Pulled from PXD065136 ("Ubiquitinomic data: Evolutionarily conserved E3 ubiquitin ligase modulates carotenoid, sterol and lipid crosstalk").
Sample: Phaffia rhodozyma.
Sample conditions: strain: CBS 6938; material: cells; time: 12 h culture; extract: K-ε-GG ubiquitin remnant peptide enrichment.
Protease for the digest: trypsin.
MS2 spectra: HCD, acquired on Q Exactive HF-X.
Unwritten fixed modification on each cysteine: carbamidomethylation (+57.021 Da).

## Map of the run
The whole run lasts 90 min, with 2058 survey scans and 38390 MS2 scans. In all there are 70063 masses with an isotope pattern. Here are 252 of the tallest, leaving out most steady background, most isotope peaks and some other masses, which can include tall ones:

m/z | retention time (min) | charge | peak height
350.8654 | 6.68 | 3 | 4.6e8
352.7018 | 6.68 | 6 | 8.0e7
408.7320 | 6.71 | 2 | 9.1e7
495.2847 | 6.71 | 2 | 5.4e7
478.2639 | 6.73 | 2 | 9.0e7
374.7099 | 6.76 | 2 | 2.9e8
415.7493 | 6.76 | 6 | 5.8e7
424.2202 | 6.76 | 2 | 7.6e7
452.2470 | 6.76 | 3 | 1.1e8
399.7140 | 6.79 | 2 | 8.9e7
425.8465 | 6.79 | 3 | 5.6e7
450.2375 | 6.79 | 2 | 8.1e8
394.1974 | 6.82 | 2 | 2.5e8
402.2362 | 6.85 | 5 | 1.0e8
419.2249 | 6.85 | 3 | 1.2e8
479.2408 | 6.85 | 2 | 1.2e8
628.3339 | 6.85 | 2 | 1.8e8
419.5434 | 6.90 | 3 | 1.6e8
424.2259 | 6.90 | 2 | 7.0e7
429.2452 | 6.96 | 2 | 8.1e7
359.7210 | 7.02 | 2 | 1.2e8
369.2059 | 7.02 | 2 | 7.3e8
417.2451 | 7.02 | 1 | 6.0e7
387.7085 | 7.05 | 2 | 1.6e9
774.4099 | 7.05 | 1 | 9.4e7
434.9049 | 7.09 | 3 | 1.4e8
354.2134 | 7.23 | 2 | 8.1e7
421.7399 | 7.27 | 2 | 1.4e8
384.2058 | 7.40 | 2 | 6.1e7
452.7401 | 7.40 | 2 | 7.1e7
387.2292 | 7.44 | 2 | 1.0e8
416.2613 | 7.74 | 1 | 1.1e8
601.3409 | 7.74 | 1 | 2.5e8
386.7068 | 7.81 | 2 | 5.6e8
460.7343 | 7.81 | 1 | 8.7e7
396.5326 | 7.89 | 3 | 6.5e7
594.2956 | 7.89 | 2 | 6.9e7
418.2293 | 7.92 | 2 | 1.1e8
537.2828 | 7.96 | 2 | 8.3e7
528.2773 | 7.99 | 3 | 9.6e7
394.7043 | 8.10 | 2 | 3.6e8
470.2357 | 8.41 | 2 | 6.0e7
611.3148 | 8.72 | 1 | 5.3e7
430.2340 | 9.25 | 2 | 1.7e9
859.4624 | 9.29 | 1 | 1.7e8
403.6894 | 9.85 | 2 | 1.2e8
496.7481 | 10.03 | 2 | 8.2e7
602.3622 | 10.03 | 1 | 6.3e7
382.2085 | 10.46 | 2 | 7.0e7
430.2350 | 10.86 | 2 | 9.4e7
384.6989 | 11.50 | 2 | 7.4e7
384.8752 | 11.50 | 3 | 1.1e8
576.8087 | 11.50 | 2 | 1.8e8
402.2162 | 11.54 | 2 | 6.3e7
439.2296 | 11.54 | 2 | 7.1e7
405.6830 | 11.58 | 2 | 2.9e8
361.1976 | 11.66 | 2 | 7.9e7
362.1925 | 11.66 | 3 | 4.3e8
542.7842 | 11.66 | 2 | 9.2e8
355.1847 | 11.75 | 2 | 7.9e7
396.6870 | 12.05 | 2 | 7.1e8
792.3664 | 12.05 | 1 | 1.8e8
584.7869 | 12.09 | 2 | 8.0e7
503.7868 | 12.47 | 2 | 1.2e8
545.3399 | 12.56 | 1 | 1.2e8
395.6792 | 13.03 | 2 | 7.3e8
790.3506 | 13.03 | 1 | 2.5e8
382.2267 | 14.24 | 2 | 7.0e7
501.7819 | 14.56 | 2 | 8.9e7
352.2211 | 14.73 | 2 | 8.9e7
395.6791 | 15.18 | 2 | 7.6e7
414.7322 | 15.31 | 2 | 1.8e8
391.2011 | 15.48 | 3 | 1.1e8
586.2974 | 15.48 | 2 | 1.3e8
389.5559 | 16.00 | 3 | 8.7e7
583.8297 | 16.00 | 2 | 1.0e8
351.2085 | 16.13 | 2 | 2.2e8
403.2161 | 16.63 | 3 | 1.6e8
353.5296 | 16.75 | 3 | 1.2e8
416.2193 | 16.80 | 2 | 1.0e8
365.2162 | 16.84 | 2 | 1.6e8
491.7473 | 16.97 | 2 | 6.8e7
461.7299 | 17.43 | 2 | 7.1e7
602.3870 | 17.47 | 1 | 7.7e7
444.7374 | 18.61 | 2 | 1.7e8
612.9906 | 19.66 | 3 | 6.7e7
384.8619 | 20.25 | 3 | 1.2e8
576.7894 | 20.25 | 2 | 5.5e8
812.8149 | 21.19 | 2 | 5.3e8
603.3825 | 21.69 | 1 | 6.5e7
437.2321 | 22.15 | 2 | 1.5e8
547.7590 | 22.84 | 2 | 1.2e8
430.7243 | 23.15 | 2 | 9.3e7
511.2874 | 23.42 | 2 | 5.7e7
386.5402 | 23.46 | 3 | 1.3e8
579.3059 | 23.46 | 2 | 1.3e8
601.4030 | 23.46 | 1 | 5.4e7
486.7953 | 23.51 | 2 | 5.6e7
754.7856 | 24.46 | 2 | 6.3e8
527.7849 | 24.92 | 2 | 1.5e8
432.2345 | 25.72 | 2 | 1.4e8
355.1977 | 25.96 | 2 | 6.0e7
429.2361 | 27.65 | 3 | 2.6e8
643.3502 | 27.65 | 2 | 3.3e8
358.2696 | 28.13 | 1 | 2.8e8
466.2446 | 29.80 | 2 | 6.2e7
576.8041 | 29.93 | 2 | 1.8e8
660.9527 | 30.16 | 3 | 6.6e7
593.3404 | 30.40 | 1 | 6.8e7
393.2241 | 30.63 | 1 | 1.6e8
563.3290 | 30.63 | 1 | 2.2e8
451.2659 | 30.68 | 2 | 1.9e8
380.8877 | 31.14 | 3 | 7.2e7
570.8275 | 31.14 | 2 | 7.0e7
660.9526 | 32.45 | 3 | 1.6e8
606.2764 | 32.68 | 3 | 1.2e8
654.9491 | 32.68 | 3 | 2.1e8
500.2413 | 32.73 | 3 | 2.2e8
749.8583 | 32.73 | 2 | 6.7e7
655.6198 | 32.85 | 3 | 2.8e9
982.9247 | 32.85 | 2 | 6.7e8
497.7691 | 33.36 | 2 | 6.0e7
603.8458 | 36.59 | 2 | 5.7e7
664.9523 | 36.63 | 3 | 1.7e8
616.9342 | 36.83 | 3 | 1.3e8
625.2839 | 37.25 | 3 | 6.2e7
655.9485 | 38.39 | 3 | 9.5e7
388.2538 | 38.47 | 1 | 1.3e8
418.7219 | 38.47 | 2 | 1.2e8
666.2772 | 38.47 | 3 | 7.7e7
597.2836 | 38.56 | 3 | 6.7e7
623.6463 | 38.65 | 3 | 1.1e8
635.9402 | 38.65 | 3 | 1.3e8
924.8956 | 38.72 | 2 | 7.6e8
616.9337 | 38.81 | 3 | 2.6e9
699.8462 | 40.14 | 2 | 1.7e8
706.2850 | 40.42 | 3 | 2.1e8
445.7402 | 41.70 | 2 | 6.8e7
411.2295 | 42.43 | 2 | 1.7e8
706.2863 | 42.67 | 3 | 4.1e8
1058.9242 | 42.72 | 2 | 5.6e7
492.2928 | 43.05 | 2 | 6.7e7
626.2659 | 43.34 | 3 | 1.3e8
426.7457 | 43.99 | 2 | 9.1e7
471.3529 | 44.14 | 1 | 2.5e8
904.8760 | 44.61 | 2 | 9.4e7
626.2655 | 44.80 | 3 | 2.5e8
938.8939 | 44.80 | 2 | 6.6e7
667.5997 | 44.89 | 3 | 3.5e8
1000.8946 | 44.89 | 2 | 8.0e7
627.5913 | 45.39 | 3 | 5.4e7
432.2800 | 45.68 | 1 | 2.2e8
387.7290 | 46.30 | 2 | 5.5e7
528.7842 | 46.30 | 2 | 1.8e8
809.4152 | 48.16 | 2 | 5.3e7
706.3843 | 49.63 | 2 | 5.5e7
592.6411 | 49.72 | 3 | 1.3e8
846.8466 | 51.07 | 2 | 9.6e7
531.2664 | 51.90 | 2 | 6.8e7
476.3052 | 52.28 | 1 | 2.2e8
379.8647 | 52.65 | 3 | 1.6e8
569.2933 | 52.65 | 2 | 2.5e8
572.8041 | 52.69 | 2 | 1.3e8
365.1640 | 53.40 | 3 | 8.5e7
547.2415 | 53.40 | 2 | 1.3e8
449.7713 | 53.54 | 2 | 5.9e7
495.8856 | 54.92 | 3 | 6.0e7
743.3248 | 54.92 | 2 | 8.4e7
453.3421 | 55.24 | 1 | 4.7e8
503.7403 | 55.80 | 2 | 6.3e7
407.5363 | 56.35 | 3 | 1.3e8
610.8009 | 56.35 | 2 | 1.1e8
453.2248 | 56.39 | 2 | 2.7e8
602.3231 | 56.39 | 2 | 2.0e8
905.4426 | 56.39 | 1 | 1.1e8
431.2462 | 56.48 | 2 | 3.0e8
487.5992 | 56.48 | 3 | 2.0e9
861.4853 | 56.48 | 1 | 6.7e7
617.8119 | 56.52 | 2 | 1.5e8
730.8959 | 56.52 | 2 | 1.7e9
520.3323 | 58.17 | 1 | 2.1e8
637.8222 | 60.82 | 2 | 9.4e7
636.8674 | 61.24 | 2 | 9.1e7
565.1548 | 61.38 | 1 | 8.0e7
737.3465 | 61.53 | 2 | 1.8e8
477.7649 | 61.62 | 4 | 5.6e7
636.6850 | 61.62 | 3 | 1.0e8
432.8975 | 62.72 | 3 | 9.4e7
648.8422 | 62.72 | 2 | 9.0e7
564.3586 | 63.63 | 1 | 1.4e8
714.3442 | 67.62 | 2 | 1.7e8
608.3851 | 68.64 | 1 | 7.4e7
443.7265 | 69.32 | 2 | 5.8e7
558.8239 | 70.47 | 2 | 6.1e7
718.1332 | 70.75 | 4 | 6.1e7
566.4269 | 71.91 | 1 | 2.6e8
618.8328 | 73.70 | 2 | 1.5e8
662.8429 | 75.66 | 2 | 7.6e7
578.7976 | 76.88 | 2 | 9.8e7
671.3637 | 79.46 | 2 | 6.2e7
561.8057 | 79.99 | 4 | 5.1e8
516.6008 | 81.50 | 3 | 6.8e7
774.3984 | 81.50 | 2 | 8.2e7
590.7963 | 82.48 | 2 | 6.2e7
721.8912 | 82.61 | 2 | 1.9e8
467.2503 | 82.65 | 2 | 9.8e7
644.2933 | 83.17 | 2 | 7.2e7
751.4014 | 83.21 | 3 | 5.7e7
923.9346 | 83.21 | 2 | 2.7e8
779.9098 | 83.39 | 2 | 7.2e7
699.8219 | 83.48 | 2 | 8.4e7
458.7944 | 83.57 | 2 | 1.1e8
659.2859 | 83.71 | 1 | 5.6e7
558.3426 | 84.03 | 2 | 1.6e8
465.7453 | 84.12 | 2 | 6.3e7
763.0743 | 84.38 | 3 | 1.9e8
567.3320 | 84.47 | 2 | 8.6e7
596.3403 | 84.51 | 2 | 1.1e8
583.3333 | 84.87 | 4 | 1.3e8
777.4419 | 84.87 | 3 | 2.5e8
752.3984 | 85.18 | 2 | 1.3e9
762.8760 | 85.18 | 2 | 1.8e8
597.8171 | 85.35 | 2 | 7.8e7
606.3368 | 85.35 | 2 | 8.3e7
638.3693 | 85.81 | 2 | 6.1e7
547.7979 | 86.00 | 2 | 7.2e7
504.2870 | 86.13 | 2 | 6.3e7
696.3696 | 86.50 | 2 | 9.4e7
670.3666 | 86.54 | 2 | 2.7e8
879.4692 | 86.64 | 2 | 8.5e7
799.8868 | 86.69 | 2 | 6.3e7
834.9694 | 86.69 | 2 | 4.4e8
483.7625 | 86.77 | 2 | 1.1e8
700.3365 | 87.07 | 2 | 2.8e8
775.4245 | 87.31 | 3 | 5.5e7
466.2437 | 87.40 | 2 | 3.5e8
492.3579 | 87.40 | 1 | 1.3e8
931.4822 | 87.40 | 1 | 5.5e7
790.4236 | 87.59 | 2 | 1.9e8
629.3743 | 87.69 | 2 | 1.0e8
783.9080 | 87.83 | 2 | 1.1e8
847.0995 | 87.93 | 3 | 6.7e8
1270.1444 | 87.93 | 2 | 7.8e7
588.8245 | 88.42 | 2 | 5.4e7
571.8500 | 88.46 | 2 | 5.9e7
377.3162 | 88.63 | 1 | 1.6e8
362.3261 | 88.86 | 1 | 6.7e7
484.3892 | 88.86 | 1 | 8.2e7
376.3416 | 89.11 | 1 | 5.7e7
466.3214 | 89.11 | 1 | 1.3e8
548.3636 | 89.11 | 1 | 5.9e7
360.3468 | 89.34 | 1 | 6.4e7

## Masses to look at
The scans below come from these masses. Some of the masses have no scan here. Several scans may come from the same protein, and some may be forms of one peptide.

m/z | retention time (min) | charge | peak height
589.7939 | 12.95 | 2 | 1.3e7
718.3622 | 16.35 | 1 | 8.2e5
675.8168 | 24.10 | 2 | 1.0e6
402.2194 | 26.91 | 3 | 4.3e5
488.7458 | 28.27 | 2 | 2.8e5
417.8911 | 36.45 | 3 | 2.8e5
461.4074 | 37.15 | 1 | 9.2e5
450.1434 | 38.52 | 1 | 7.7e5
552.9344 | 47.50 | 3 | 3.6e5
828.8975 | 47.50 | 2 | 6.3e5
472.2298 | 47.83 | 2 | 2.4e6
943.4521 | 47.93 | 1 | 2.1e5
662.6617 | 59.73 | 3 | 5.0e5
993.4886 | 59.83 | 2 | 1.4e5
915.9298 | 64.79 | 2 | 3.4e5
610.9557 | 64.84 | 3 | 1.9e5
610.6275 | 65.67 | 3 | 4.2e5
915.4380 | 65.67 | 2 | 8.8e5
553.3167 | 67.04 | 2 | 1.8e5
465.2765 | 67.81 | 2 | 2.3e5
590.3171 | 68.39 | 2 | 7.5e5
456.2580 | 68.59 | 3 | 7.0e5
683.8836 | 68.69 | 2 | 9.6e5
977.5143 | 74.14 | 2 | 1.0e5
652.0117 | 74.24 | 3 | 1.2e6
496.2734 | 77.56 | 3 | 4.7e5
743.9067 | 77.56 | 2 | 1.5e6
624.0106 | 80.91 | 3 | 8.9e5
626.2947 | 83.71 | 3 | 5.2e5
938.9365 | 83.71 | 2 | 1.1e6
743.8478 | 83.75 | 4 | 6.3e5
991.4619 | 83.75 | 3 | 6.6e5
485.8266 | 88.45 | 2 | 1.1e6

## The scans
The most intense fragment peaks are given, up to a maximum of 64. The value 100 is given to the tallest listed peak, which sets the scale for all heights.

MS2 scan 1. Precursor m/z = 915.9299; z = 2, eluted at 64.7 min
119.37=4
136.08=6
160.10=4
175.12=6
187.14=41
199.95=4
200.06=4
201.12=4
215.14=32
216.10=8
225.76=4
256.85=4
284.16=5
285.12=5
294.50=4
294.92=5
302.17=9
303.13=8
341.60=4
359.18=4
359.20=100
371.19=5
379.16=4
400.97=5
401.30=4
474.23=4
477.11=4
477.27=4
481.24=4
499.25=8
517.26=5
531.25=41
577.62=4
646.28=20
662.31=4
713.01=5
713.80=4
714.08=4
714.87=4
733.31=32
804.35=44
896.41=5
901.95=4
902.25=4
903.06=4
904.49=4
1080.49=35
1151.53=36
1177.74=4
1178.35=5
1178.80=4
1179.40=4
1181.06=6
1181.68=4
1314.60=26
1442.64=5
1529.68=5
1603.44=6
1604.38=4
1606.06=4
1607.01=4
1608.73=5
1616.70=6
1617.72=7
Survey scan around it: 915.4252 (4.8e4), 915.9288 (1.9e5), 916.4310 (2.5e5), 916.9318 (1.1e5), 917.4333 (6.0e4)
Matched peaks:
ion	m/z
y1	175.12
y3	359.20
y4	474.23
y5	531.25
y6	646.28
y7	733.31
y8	804.35
y10	1080.49
y11	1151.53
y12	1314.60
y13	1442.64
y14	1529.68
y15	1616.70
b2	215.14
b3	302.17
b5	517.26
b3-H2O	284.16
b4-H2O	371.19
b5-H2O	499.25
b6-H2O	662.31
b8-H2O	896.41
a2	187.14
internal LS	201.12
internal SQ	216.10
internal SSQ-H2O	285.12
internal SSQ	303.13
internal SQY	379.16
imm. Y	136.08
y15 isotope	1617.72
Rank 1: TLSSQYAYLASN(+0.98)GDPSR 0.99
Protein: Vacuolar H-ATPase V1 sector, subunit C (A0A0F7SUN0, Phaffia rhodozyma)

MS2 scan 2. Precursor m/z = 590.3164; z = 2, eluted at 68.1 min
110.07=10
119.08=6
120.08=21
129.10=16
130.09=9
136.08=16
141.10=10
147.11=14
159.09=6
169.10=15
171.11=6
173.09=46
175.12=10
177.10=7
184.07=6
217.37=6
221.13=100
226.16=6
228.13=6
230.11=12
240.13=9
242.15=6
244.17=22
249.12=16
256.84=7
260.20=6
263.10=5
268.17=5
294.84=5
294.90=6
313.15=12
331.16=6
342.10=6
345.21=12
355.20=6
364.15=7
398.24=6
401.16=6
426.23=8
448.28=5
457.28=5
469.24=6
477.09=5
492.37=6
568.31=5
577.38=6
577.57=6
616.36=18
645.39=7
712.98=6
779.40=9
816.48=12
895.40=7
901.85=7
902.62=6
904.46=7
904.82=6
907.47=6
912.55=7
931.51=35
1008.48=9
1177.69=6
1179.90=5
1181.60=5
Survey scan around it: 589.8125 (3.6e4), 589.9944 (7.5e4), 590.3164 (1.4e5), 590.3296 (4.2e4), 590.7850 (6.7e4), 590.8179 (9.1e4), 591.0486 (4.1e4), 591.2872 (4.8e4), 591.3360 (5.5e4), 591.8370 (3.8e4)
Matched peaks:
ion	m/z
y1	147.11
y2	244.17
y3	345.21
y6	616.36
y8	816.48
y9	931.51
b2	249.12
b3	364.15
y1-H2O	129.10
y1-NH3	130.09
y2-H2O	226.16
y4-H2O	398.24
a2	221.13
imm. F	120.08
Rank 1: TFDSLSLATPK 0.99
Protein: CUE domain-containing protein (A0A0F7SIT4, Phaffia rhodozyma)

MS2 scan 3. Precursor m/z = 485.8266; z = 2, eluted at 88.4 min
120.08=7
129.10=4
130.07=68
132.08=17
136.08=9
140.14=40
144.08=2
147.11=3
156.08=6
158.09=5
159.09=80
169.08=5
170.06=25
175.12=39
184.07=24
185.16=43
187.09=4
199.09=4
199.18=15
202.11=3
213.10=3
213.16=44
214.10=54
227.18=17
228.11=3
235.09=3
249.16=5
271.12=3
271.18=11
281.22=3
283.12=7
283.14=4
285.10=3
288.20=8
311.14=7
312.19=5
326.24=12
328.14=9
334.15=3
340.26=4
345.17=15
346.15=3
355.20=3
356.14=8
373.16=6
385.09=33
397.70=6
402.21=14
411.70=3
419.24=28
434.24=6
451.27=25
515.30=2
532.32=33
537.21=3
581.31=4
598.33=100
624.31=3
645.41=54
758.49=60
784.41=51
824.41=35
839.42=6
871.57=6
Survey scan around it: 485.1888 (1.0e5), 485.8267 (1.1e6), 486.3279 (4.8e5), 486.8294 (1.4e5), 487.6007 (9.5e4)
Matched peaks:
ion	m/z
y1	175.12
y3	419.24
y4	532.32
y5	645.41
y6	758.49
y7	871.57
b2	213.16
b3	326.24
y1-NH3	158.09
y3-NH3	402.21
y4-NH3	515.30
a2	185.16
internal LIL	340.26
imm. F	120.08
Rank 1: VLILLPFR 0.99
Protein: U3 small nucleolar RNA-associated protein 25 (A0A0F7SEM3, Phaffia rhodozyma)

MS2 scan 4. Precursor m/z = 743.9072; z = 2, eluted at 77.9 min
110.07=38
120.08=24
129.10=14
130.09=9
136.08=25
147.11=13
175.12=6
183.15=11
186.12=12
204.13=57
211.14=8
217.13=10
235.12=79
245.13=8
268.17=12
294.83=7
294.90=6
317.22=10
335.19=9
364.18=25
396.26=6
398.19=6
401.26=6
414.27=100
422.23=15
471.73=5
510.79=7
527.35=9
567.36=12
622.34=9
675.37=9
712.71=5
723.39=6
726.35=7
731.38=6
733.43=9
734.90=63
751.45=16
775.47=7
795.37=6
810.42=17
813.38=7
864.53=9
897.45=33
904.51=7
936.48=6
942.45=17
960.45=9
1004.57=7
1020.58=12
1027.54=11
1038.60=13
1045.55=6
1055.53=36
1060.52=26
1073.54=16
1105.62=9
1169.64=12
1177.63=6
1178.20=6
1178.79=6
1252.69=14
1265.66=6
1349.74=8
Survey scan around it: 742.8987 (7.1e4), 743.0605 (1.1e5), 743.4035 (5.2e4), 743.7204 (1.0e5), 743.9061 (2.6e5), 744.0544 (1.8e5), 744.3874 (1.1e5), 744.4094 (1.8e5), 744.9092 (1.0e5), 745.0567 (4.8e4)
Matched peaks:
ion	m/z
y1	147.11
y2	204.13
y3	317.22
y4	414.27
y5	527.35
y7	775.47
y9	1004.57
y10	1105.62
y11	1252.69
y12	1349.74
y12 2+	675.37
b2	235.12
b7	813.38
b8	960.45
b9	1073.54
y1-H2O	129.10
y1-NH3	130.09
y2-H2O	186.12
y4-H2O	396.26
b3-H2O	364.18
b7-H2O	795.37
b7-H2O 2+	398.19
b8-H2O	942.45
b8-H2O 2+	471.73
b9-H2O	1055.53
b11-H2O	1265.66
a9	1045.55
prec-H2O 2+	734.90
internal LP-CO	183.15
internal LP	211.14
internal PF-CO	217.13
internal PF	245.13
internal PLG	268.17
imm. H	110.07
imm. F	120.08
Rank 1: HPFTTQTFLPLGK 0.99
Protein: Allantoicase (A0A0F7SUX7, Phaffia rhodozyma)
Apparently also in the isolation window: TIRPVPSLSSMYSSTSLSSTK, charge 3, m/z 743.72; its peaks: y3 335.19, y4 422.23, b5 567.36, y6 622.34, y7 723.39, b7 751.45, y8 810.42, b8 864.53, y9 897.45, b10 1038.60, y10 1060.52, b11 1169.64

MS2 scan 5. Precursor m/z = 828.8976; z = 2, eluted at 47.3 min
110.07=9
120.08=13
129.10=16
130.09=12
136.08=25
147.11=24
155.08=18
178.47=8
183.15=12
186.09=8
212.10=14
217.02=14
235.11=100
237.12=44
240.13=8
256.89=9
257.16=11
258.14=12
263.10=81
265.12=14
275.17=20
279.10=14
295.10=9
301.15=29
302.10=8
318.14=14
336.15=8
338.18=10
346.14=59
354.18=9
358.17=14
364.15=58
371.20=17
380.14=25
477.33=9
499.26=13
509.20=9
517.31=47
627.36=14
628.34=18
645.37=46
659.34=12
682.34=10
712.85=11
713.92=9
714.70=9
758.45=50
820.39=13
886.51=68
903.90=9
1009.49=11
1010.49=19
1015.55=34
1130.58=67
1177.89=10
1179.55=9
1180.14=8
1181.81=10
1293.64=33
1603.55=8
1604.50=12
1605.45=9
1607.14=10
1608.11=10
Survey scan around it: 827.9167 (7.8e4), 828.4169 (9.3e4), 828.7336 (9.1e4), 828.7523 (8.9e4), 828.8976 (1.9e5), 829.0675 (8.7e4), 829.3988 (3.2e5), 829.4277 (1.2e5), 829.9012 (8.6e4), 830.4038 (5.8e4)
Matched peaks:
ion	m/z
y1	147.11
y2	275.17
y3	517.31
y4	645.37
y5	758.45
y7	886.51
y8	1015.55
y9	1130.58
y10	1293.64
b2	263.10
b3	364.15
y1-H2O	129.10
y1-NH3	130.09
y2-H2O	257.16
y2-NH3	258.14
y4-H2O	627.36
y4-NH3	628.34
b3-H2O	346.14
b4-H2O	509.20
a2	235.11
a3	336.15
prec-NH3 2+	820.39
internal TY-CO	237.12
internal TY	265.12
internal YD	279.10
internal DEG	302.10
internal QK(+114.04)	371.20
internal TYD	380.14
internal QK(+114.04)Q	499.26
imm. F	120.08
imm. Y	136.08
Rank 1: DFTYDEGAIQK(+114.04)QK 0.99
Protein: Vacuolar H-ATPase V1 sector, subunit C (A0A0F7SUN0, Phaffia rhodozyma)

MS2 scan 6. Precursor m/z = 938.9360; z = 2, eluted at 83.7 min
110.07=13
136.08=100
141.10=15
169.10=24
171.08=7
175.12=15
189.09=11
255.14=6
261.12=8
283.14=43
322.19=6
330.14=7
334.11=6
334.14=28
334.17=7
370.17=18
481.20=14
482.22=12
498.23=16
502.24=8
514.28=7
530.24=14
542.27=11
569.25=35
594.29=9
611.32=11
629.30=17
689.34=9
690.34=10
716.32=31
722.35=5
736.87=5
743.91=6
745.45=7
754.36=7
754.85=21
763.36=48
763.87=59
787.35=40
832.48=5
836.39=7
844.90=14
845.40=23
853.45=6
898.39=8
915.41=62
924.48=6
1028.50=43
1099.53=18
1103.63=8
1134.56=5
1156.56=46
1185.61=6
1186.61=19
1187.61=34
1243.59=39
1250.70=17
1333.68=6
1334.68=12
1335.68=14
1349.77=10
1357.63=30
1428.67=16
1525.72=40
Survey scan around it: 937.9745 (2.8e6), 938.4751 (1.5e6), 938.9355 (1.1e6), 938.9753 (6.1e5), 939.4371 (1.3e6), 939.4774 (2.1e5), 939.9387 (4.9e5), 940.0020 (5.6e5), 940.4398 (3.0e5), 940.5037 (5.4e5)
Matched peaks:
ion	m/z
y1	175.12
y2	322.19
y3	482.22
y4	569.25
y5	716.32
y6	787.35
y7	915.41
y8	1028.50
y9	1099.53
y10	1156.56
y11	1243.59
y12	1357.63
y13	1428.67
y14	1525.72
y14 2+	763.36
y15 2+	844.90
b2	189.09
y7-NH3	898.39
y14-H2O 2+	754.36
y14-NH3 2+	754.85
y15-NH3 2+	836.39
b2-H2O	171.08
b3-H2O	334.14
internal PA-CO	141.10
internal PA	169.10
internal YP	261.12
internal PAN	283.14
internal ANSG	330.14
internal PANS	370.17
internal PANSGA	498.23
imm. Y	136.08
y14 2+ isotope	763.87
y15 2+ isotope	845.40
Rank 1: STYPANSGAIQAFSCFR 0.99
Protein: Allantoicase (A0A0F7SUX7, Phaffia rhodozyma)

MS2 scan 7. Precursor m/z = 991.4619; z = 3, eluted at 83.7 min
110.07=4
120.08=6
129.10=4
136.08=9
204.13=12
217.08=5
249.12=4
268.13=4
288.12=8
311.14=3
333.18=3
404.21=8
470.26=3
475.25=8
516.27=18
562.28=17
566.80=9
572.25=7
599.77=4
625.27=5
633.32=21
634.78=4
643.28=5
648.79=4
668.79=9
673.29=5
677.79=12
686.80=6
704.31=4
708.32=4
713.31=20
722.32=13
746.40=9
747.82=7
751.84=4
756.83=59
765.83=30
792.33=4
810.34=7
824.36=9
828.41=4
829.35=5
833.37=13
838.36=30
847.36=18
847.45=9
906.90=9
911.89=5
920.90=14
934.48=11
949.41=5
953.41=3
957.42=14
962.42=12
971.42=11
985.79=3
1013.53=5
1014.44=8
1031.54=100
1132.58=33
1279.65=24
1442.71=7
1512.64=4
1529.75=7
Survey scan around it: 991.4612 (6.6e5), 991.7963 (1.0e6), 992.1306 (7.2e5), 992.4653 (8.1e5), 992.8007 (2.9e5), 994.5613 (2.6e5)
Matched peaks:
ion	m/z
y2	204.13
y3	333.18
y4	404.21
y5	475.25
y6	562.28
y7	633.32
y8	746.40
y9	847.45
y10	934.48
y11	1031.54
y11 2+	516.27
y12	1132.58
y12 2+	566.80
y13	1279.65
y14	1442.71
y15	1529.75
b2	217.08
b3	288.12
b5	572.25
b6	673.29
b8	957.42
b9	1014.44
b11 2+	599.77
b12 2+	643.28
b13 2+	686.80
b14 2+	722.32
b15 2+	765.83
b16 2+	847.36
b17 2+	920.90
b18 2+	971.42
y1-H2O	129.10
y11-H2O	1013.53
b13-H2O 2+	677.79
b14-H2O 2+	713.31
b15-H2O	1512.64
b15-H2O 2+	756.83
b16-H2O 2+	838.36
b17-H2O 2+	911.89
b18-H2O 2+	962.42
prec-NH3 3+	985.79
internal FT	249.12
internal YF	311.14
internal PSTIA	470.26
imm. H	110.07
imm. F	120.08
imm. Y	136.08
Rank 1: TDAFHTHFGPSSSASYFTPSTIASAAEGK 0.99
Protein: U3 small nucleolar RNA-associated protein 25 (A0A0F7SEM3, Phaffia rhodozyma)

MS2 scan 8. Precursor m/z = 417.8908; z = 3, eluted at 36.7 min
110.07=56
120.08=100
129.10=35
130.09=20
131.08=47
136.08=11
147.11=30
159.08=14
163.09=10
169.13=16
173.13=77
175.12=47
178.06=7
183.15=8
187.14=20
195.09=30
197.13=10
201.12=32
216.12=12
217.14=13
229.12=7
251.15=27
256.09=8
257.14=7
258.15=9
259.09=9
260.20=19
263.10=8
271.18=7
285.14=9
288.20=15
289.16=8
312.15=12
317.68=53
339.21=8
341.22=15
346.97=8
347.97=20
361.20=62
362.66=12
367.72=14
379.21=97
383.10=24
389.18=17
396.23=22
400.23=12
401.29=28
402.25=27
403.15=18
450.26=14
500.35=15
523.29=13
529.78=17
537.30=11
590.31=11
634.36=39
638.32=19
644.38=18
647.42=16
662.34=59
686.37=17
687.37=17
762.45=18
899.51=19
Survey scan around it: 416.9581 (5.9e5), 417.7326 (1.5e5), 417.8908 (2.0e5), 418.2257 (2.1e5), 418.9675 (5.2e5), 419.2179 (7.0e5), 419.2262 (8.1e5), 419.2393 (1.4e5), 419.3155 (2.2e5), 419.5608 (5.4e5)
Matched peaks:
ion	m/z
y1	175.12
y2	288.20
y3	401.29
y4	500.35
y5	647.42
y6	762.45
y7	899.51
y7 2+	450.26
b2	159.08
y2-NH3	271.18
a2	131.08
imm. H	110.07
imm. F	120.08
Rank 1: SAGHHDFVIIR 0.99
Protein: Allantoicase (A0A0F7SUX7, Phaffia rhodozyma)

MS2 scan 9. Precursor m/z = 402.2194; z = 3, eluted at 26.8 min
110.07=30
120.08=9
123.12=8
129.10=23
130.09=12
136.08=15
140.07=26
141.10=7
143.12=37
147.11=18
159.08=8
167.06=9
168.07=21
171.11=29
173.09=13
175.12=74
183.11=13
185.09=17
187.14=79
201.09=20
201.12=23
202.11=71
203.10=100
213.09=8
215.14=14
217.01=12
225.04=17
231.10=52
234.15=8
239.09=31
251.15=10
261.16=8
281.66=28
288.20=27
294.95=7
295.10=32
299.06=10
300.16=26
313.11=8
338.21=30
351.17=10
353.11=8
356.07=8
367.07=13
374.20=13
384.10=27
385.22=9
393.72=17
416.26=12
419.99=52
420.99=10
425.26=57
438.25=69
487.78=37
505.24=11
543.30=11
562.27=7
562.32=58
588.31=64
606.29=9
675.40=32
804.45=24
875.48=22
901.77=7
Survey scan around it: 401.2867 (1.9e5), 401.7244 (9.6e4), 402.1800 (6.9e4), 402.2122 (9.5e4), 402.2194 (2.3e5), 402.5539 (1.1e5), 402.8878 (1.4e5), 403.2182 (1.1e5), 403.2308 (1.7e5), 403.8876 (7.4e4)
Matched peaks:
ion	m/z
y1	175.12
y2	288.20
y3	425.26
y4	562.32
y4 2+	281.66
y5	675.40
y5 2+	338.21
y6	804.45
y7	875.48
y7 2+	438.25
y8 2+	487.78
b2	231.10
y6-H2O 2+	393.72
y9-H2O 2+	543.30
b2-H2O	213.09
a2	203.10
internal VA-CO	143.12
internal VA	171.11
internal AE-CO	173.09
internal AE	201.09
internal LH	251.15
internal EVA	300.16
imm. H	110.07
Rank 1: TEVAELHHLR 0.99
Protein: Spindle pole body protein (A0A0F7SFE3, Phaffia rhodozyma)

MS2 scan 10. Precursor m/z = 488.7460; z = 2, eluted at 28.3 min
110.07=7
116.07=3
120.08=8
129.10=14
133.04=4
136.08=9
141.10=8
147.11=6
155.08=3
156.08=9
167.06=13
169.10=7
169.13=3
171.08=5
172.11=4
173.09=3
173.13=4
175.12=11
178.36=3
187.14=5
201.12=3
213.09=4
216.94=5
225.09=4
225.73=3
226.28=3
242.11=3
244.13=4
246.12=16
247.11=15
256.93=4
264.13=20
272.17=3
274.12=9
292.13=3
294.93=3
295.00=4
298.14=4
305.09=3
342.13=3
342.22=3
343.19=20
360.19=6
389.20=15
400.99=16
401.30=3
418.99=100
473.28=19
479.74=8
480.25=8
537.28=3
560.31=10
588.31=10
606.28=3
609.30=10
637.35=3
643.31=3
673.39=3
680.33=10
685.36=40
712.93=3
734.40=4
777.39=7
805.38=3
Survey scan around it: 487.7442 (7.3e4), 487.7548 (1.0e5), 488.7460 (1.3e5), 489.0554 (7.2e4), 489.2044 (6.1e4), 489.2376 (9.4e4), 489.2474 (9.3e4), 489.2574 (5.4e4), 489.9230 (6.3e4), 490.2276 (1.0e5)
Matched peaks:
ion	m/z
y1	175.12
y5	473.28
y6	588.31
y7	685.36
y7 2+	343.19
b2	292.13
y3-NH3	342.22
b2-H2O	274.12
a2	264.13
prec-H2O 2+	479.74
imm. Y	136.08
Rank 1: QYPDGGIAR 0.60
Protein: Allantoicase (A0A0F7SUX7, Phaffia rhodozyma), if the peptide is right

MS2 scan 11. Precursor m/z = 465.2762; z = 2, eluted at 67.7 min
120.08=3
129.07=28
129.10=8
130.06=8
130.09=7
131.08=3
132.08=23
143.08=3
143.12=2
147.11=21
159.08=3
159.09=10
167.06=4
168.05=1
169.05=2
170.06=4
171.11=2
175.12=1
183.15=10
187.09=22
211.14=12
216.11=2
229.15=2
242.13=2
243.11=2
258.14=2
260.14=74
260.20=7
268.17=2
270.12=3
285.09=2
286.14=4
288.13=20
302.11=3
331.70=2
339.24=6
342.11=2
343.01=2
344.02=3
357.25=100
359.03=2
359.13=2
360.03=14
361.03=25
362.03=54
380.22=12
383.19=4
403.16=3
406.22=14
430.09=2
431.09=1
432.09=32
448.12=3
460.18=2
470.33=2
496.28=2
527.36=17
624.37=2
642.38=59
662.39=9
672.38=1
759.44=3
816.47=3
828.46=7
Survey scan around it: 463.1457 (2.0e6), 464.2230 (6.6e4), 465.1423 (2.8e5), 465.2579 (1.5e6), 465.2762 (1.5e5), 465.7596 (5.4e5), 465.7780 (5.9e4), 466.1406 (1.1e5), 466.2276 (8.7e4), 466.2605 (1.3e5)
Matched peaks:
ion	m/z
y1	147.11
y2	260.20
y6	662.39
y6 2+	331.70
y7	759.44
y7 2+	380.22
y8	816.47
b2	171.11
b3	268.17
y1-H2O	129.10
y1-NH3	130.09
a2	143.12
imm. F	120.08
Rank 1: LGPPSAFLK 0.90
Protein: Allantoicase (A0A0F7SUX7, Phaffia rhodozyma)
Apparently also in the isolation window: TWDGIPLK, charge 2, m/z 465.26; its peaks: b2 288.13, y3 357.25, b3 403.16, b4 460.18, y4 470.33, y5 527.36, y6 642.38, y7 828.46

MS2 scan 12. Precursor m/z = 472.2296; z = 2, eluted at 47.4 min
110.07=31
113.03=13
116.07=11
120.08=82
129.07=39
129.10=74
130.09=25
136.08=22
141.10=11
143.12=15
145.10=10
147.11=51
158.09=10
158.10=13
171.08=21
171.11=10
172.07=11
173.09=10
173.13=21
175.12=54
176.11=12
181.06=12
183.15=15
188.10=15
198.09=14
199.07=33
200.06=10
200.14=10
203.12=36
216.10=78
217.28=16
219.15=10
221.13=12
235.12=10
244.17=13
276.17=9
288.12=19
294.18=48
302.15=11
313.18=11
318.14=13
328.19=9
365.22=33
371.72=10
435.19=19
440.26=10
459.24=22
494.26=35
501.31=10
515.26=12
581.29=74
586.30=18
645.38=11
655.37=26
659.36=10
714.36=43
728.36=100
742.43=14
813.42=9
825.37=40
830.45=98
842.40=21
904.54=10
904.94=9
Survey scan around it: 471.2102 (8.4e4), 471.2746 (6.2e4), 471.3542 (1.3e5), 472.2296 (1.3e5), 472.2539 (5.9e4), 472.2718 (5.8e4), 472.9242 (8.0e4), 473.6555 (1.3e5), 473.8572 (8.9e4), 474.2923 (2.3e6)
Matched peaks:
ion	m/z
y1	147.11
y2	294.18
y3	365.22
y4	494.26
y5	581.29
y6	728.36
y7	842.40
b2	216.10
y1-H2O	129.10
y1-NH3	130.09
y2-H2O	276.17
y7-NH3	825.37
b2-H2O	198.09
b2-NH3	199.07
a2	188.10
internal SEA	288.12
internal FSEA	435.19
imm. F	120.08
Rank 1: TNFSEAFK 0.99
Protein: Vacuolar H-ATPase V1 sector, subunit C (A0A0F7SUN0, Phaffia rhodozyma)

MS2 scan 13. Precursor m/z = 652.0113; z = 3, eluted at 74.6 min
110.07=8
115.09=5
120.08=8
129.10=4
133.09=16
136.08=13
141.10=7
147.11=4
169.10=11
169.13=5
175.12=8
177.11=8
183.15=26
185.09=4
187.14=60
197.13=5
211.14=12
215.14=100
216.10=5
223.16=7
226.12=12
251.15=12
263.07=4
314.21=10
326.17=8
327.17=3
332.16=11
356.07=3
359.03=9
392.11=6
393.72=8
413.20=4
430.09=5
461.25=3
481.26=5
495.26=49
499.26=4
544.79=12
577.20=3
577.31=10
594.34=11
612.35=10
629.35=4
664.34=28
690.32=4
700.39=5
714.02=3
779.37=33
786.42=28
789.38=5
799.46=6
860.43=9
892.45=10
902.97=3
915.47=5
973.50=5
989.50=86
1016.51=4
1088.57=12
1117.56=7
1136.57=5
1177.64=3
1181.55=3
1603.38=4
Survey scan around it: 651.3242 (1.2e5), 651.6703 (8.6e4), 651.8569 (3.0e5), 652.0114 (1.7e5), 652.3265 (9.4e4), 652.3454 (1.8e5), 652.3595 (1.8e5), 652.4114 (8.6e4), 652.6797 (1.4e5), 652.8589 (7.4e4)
Matched peaks:
ion	m/z
y1	175.12
y6	786.42
y6 2+	393.72
y7	915.47
y8	1016.51
y9	1117.56
b2	251.15
b4	499.26
b5	612.35
b4-H2O	481.26
b5-H2O	594.34
b8-NH3 2+	461.25
a2	223.16
imm. H	110.07
imm. F	120.08
imm. Y	136.08
Rank 1: HLFTIPQTTEPYTHLR 0.99
Protein: Allantoicase (A0A0F7SUX7, Phaffia rhodozyma)
Apparently also in the isolation window: TIVPIDSPTFGR, charge 2, m/z 651.86; its peaks: b2 215.14, b3 314.21, y5 577.31, y6 664.34, y7 779.37, y8 892.45, y9 989.50, y10 1088.57

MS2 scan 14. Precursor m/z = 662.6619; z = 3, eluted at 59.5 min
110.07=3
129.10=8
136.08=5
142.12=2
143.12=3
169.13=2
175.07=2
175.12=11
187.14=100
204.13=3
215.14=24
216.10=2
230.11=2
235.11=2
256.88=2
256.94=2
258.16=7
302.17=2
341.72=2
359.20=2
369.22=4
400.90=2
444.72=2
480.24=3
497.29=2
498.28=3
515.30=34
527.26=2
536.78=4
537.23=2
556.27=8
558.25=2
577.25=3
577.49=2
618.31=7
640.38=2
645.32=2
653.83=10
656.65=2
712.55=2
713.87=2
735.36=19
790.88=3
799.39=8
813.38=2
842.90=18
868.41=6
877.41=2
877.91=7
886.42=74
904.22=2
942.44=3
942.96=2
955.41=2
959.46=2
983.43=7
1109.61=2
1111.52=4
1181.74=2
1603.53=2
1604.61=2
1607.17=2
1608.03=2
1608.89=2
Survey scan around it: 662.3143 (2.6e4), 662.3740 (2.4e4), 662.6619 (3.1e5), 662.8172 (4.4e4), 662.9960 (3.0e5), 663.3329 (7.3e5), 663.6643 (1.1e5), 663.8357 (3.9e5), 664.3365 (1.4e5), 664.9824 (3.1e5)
Against scan 1, the neutral mass is about 155.12 Da heavier. The peaks in common include scan 1's b2, b3 and y1. Shifted by that mass: scan 1's y8 to 959.46 (y9 here).
Matched peaks:
ion	m/z
y1	175.12
y4	515.30
y4 2+	258.16
y8 2+	444.72
y9	959.46
y9 2+	480.24
y10 2+	536.78
y11 2+	618.31
y12 2+	653.83
y13 2+	735.36
y14 2+	799.39
y15 2+	842.90
y16 2+	886.42
y17 2+	942.96
b2	215.14
b3	302.17
y4-H2O	497.29
y4-NH3	498.28
y9-NH3	942.44
y12-NH3 2+	645.32
y14-NH3 2+	790.88
y16-H2O 2+	877.41
y16-NH3 2+	877.91
a2	187.14
prec-H2O 3+	656.65
internal SS	175.07
internal SQ	216.10
internal YA	235.11
imm. Y	136.08
Rank 1: TLSSQYAYLASNGDPSRR 0.99
Protein: Vacuolar H-ATPase V1 sector, subunit C (A0A0F7SUN0, Phaffia rhodozyma)

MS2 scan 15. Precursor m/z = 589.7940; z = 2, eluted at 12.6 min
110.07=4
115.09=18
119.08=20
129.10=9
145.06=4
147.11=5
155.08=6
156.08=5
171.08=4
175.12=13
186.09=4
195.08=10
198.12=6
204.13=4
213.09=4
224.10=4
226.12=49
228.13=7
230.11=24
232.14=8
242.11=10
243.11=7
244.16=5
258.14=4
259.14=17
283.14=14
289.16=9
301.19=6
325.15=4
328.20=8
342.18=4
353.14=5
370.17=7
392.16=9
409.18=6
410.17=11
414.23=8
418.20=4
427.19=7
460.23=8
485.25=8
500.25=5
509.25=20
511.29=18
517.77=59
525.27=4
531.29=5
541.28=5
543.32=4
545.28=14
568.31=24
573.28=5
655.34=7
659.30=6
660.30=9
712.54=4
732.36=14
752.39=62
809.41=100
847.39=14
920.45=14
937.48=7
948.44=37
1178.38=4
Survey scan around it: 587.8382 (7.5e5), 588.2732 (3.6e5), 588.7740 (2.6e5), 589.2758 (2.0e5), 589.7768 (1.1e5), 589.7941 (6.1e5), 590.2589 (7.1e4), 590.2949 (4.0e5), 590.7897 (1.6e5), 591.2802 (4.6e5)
Matched peaks: no ion series assigned
Rank 1: none found

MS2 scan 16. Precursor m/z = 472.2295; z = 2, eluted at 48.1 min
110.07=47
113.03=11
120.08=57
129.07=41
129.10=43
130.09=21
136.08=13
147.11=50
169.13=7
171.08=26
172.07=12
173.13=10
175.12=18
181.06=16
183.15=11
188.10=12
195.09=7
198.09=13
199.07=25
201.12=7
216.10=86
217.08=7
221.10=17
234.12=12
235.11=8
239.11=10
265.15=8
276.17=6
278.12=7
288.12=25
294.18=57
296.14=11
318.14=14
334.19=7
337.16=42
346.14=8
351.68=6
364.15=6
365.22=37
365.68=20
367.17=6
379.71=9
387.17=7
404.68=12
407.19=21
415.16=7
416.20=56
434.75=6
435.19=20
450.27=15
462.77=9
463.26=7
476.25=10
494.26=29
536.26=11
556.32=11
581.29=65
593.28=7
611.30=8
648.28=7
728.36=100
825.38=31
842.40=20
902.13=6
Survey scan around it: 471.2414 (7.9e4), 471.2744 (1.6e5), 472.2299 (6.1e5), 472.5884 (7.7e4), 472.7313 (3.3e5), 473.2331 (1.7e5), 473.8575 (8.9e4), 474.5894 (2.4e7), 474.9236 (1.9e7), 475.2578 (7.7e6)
The same precursor as scan 12. Recurring here: scan 12's b2, y1, y2, y3, y4, y5, y6 and y7.
Matched peaks:
ion	m/z
y1	147.11
y2	294.18
y3	365.22
y4	494.26
y5	581.29
y6	728.36
y7	842.40
b2	216.10
y1-H2O	129.10
y1-NH3	130.09
y2-H2O	276.17
y4-H2O	476.25
y7-NH3	825.38
b2-H2O	198.09
b2-NH3	199.07
b3-NH3	346.14
a2	188.10
internal SE	217.08
internal FS	235.11
internal SEA	288.12
internal FSE	364.15
internal FSEA	435.19
imm. F	120.08
Rank 1: TNFSEAFK 0.99
Protein: Vacuolar H-ATPase V1 sector, subunit C (A0A0F7SUN0, Phaffia rhodozyma)

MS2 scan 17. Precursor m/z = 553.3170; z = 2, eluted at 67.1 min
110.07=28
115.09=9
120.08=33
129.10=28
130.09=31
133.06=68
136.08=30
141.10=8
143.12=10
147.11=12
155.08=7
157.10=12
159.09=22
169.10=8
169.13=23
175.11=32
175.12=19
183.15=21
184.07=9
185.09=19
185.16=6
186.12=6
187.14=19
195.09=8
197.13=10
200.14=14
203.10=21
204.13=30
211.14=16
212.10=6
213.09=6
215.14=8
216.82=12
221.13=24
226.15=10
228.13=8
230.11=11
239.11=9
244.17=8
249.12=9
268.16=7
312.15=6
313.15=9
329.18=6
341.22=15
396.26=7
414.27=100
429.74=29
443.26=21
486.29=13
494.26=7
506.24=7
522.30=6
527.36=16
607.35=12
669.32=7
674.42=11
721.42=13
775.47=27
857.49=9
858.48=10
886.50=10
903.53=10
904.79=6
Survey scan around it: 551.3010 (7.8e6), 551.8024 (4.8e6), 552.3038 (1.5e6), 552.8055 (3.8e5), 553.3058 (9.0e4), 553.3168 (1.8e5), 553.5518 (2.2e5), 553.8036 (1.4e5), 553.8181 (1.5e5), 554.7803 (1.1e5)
Relative to scan 4, this peptide measures about 381.18 Da lighter. Recurring here: that scan's y1, y2, y4, y5 and y7.
Matched peaks:
ion	m/z
y1	147.11
y2	204.13
y4	414.27
y5	527.36
y6	674.42
y7	775.47
y8	903.53
b2	203.10
y1-H2O	129.10
y1-NH3	130.09
y2-H2O	186.12
y4-H2O	396.26
y8-NH3	886.50
y8-H2O 2+	443.26
b2-H2O	185.09
b3-H2O	313.15
a2	175.11
internal PLG	268.16
imm. F	120.08
Rank 1: TTQTFLPLGK 0.99
Protein: Allantoicase (A0A0F7SUX7, Phaffia rhodozyma)

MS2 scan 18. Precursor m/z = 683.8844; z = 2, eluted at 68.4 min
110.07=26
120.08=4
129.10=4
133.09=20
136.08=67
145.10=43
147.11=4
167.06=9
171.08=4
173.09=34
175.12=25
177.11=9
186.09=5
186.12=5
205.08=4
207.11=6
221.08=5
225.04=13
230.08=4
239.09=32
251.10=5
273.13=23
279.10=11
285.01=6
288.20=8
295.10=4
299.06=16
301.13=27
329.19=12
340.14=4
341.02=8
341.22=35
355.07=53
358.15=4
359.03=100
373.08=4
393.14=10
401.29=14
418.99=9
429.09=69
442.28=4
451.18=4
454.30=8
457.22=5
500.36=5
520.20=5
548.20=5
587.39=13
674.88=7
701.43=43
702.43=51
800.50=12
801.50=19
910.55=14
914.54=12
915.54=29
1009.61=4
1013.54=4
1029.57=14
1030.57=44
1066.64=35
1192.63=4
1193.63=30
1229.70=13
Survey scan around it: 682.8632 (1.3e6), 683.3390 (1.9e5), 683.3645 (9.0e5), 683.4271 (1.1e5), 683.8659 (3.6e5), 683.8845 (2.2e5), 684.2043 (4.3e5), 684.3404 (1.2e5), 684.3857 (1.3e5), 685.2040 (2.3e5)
Matched peaks:
ion	m/z
y1	175.12
y3	329.19
y4	442.28
y9	910.55
y10	1009.61
y11	1066.64
y12	1229.70
b2	301.13
b3	358.15
b4	457.22
b3-H2O	340.14
a2	273.13
prec-H2O 2+	674.88
internal NLL	341.22
internal NLLL	454.30
imm. H	110.07
imm. Y	136.08
Rank 1: HYGVGANLLLPGR 0.99
Protein: Allantoicase (A0A0F7SUX7, Phaffia rhodozyma)
Apparently also in the isolation window: TAYDNVNSVLIR, charge 2, m/z 682.86; its peaks: b2 173.09, y2 288.20, y3 401.29, b4 451.18, y4 500.36, y5 587.39, y6 701.43, y7 800.50, y8 914.54, y9 1029.57, y10 1192.63

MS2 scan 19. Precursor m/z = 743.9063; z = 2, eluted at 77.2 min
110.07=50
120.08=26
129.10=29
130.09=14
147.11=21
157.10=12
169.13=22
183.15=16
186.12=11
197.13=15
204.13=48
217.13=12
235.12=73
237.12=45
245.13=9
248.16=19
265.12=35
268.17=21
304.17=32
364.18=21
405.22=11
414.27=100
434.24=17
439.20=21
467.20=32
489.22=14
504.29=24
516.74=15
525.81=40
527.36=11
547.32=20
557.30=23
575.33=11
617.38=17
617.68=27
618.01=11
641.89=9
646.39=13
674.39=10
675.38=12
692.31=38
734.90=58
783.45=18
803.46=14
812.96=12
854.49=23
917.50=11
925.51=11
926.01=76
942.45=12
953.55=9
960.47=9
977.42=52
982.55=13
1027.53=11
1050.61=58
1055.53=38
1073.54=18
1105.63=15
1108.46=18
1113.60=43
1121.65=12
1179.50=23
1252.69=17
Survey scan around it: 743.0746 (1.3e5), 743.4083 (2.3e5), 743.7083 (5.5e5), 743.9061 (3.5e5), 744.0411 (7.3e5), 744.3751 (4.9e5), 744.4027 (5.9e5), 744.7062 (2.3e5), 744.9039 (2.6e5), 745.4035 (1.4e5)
Same precursor as scan 4. The peaks in common include scan 4's b9, y1, y2, y4, y5, y10, y11 and y12 2+.
Matched peaks:
ion	m/z
y1	147.11
y2	204.13
y4	414.27
y5	527.36
y10	1105.63
y11	1252.69
y12 2+	675.38
b2	235.12
b9	1073.54
y1-H2O	129.10
y1-NH3	130.09
y2-H2O	186.12
b3-H2O	364.18
b8-H2O	942.45
b9-H2O	1055.53
prec-H2O 2+	734.90
internal PLG	268.17
imm. H	110.07
imm. F	120.08
Rank 1: HPFTTQTFLPLGK 0.99
Protein: Allantoicase (A0A0F7SUX7, Phaffia rhodozyma)
Apparently also in the isolation window: ANSGHPGAPMGMAPVAHVLWTK, charge 3, m/z 743.71; its peaks: y2 248.16, y3 434.24, b5 467.20, y4 547.32, y5 646.39, b8 692.31, y6 783.45, y7 854.49, y8 953.55, b11 977.42, y9 1050.61, b12 1108.46, y10 1121.65, b13 1179.50

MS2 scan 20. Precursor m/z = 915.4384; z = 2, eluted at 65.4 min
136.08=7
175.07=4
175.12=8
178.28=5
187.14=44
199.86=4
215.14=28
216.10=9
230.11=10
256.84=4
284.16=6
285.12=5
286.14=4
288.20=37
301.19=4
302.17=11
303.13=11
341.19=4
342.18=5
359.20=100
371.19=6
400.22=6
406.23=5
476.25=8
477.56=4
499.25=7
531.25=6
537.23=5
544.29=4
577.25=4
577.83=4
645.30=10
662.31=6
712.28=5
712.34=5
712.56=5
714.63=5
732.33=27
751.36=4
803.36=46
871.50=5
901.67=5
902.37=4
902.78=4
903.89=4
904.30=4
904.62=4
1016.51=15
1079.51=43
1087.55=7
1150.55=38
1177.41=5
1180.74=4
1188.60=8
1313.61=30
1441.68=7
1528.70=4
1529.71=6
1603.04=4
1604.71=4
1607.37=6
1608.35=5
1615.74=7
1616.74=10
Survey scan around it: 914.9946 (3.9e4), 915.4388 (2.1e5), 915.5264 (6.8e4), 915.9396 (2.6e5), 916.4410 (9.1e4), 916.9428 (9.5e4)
Compared with scan 1, the neutral mass is about 0.98 Da lighter. Shared peaks include that scan's b2, b3, y1, y3 and y5. Shifted by that mass: scan 1's y6 to 645.30, y7 to 732.33, y8 to 803.36, y10 to 1079.51, y11 to 1150.55.
Matched peaks:
ion	m/z
y1	175.12
y3	359.20
y5	531.25
y6	645.30
y7	732.33
y8	803.36
y10	1079.51
y11	1150.55
y12	1313.61
y13	1441.68
y14	1528.70
y15	1615.74
b2	215.14
b3	302.17
b7	751.36
y3-H2O	341.19
y3-NH3	342.18
y13-H2O 2+	712.34
b3-H2O	284.16
b4-H2O	371.19
b5-H2O	499.25
b6-H2O	662.31
a2	187.14
internal SS	175.07
internal SQ	216.10
internal SSQ-H2O	285.12
internal SSQ	303.13
imm. Y	136.08
y14 isotope	1529.71
y15 isotope	1616.74
Rank 1: TLSSQYAYLASNGDPSR 0.99
Protein: Vacuolar H-ATPase V1 sector, subunit C (A0A0F7SUN0, Phaffia rhodozyma)
Apparently also in the isolation window: SAAVAELTAPAATEAPMTK, charge 2, m/z 915.47; its peaks: b3 230.11, b5 400.22, y4 476.25, y10 1016.51, y11 1087.55, y12 1188.60

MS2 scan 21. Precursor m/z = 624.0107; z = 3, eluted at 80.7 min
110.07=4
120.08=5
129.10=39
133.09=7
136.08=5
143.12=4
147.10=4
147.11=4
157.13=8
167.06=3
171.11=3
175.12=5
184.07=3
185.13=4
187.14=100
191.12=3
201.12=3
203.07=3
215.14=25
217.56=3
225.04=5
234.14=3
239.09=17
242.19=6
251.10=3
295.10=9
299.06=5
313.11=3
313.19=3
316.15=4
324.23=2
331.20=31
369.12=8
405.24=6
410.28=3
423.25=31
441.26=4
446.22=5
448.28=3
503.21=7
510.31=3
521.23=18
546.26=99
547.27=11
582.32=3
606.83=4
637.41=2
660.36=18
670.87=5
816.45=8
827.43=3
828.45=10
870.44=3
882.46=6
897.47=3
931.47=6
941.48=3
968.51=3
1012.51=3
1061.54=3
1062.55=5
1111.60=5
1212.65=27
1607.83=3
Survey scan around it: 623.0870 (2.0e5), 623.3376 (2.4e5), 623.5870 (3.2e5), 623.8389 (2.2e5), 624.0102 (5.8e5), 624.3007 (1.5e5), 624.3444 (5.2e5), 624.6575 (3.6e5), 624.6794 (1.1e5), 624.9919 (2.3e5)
Matched peaks:
ion	m/z
y1	147.11
y2	234.14
y3	331.20
y4	446.22
y5	547.27
y6	660.36
y8	816.45
y9	931.47
y12	1212.65
y12 2+	606.83
y13 2+	670.87
y16 2+	828.45
b2	215.14
b11	1111.60
y1-H2O	129.10
y3-H2O	313.19
a2	187.14
internal AL-CO	157.13
internal AL	185.13
internal LS	201.12
internal SD	203.07
internal IK	242.19
internal LSD	316.15
internal IKPA	410.28
Rank 1: TLSDIKPALDGVLTDPSK 0.99
Protein: Vacuolar H-ATPase V1 sector, subunit C (A0A0F7SUN0, Phaffia rhodozyma)

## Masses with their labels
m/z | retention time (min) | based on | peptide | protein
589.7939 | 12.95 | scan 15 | unknown | -
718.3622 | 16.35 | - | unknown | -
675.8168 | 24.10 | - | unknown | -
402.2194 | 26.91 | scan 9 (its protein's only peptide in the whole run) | TEVAELHHLR | Spindle pole body protein (A0A0F7SFE3) (rests on one peptide)
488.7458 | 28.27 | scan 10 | QYPDGGIAR (uncertain) | Allantoicase (A0A0F7SUX7), if the peptide is right
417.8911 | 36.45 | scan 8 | SAGHHDFVIIR | Allantoicase (A0A0F7SUX7)
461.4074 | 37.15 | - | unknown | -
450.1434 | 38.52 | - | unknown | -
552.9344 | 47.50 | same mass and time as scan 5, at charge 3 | DFTYDEGAIQK(+114.04)QK | Vacuolar H-ATPase V1 sector, subunit C (A0A0F7SUN0)
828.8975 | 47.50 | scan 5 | DFTYDEGAIQK(+114.04)QK | Vacuolar H-ATPase V1 sector, subunit C (A0A0F7SUN0)
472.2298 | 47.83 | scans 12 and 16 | TNFSEAFK | Vacuolar H-ATPase V1 sector, subunit C (A0A0F7SUN0)
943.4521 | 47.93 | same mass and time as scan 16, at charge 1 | TNFSEAFK | Vacuolar H-ATPase V1 sector, subunit C (A0A0F7SUN0)
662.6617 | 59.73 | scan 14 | TLSSQYAYLASNGDPSRR | Vacuolar H-ATPase V1 sector, subunit C (A0A0F7SUN0)
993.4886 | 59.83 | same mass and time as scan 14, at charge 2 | TLSSQYAYLASNGDPSRR | Vacuolar H-ATPase V1 sector, subunit C (A0A0F7SUN0)
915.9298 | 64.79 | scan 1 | TLSSQYAYLASN(+0.98)GDPSR | Vacuolar H-ATPase V1 sector, subunit C (A0A0F7SUN0)
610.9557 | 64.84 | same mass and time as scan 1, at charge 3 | TLSSQYAYLASN(+0.98)GDPSR | Vacuolar H-ATPase V1 sector, subunit C (A0A0F7SUN0)
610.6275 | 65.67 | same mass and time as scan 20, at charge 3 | TLSSQYAYLASNGDPSR | Vacuolar H-ATPase V1 sector, subunit C (A0A0F7SUN0)
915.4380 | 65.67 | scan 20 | TLSSQYAYLASNGDPSR | Vacuolar H-ATPase V1 sector, subunit C (A0A0F7SUN0)
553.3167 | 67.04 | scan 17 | TTQTFLPLGK | Allantoicase (A0A0F7SUX7)
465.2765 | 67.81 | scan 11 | LGPPSAFLK | Allantoicase (A0A0F7SUX7)
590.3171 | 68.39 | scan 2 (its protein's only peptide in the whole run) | TFDSLSLATPK | CUE domain-containing protein (A0A0F7SIT4) (rests on one peptide)
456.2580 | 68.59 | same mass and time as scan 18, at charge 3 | HYGVGANLLLPGR | Allantoicase (A0A0F7SUX7)
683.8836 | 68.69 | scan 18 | HYGVGANLLLPGR | Allantoicase (A0A0F7SUX7)
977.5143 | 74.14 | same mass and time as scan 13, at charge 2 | HLFTIPQTTEPYTHLR | Allantoicase (A0A0F7SUX7)
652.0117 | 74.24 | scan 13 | HLFTIPQTTEPYTHLR | Allantoicase (A0A0F7SUX7)
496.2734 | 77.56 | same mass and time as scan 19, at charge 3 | HPFTTQTFLPLGK | Allantoicase (A0A0F7SUX7)
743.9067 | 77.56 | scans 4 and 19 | HPFTTQTFLPLGK | Allantoicase (A0A0F7SUX7)
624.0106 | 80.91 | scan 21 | TLSDIKPALDGVLTDPSK | Vacuolar H-ATPase V1 sector, subunit C (A0A0F7SUN0)
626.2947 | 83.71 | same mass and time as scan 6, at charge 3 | STYPANSGAIQAFSCFR | Allantoicase (A0A0F7SUX7)
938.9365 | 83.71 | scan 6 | STYPANSGAIQAFSCFR | Allantoicase (A0A0F7SUX7)
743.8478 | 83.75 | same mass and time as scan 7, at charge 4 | TDAFHTHFGPSSSASYFTPSTIASAAEGK | U3 small nucleolar RNA-associated protein 25 (A0A0F7SEM3)
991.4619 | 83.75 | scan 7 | TDAFHTHFGPSSSASYFTPSTIASAAEGK | U3 small nucleolar RNA-associated protein 25 (A0A0F7SEM3)
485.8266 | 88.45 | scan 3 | VLILLPFR | U3 small nucleolar RNA-associated protein 25 (A0A0F7SEM3)

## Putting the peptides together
- Scans 1, 5, 12, 14, 16, 20 and 21: 5 peptides of Vacuolar H-ATPase V1 sector, subunit C (A0A0F7SUN0, Phaffia rhodozyma). These scans cover residues 22-39, 261-273, 296-303 and 345-362 of its 678 residues.
- Scans 3 and 7: 2 peptides of U3 small nucleolar RNA-associated protein 25 (A0A0F7SEM3, Phaffia rhodozyma). These scans cover residues 130-158 and 309-316 of its 716 residues.
- Scans 4, 6, 8, 11, 13, 17, 18 and 19: 7 peptides of Allantoicase (A0A0F7SUX7, Phaffia rhodozyma). These scans cover residues 84-92, 142-157, 211-223, 238-248, 425-441 and 466-478 of its 576 residues. Scan 10 may belong here too.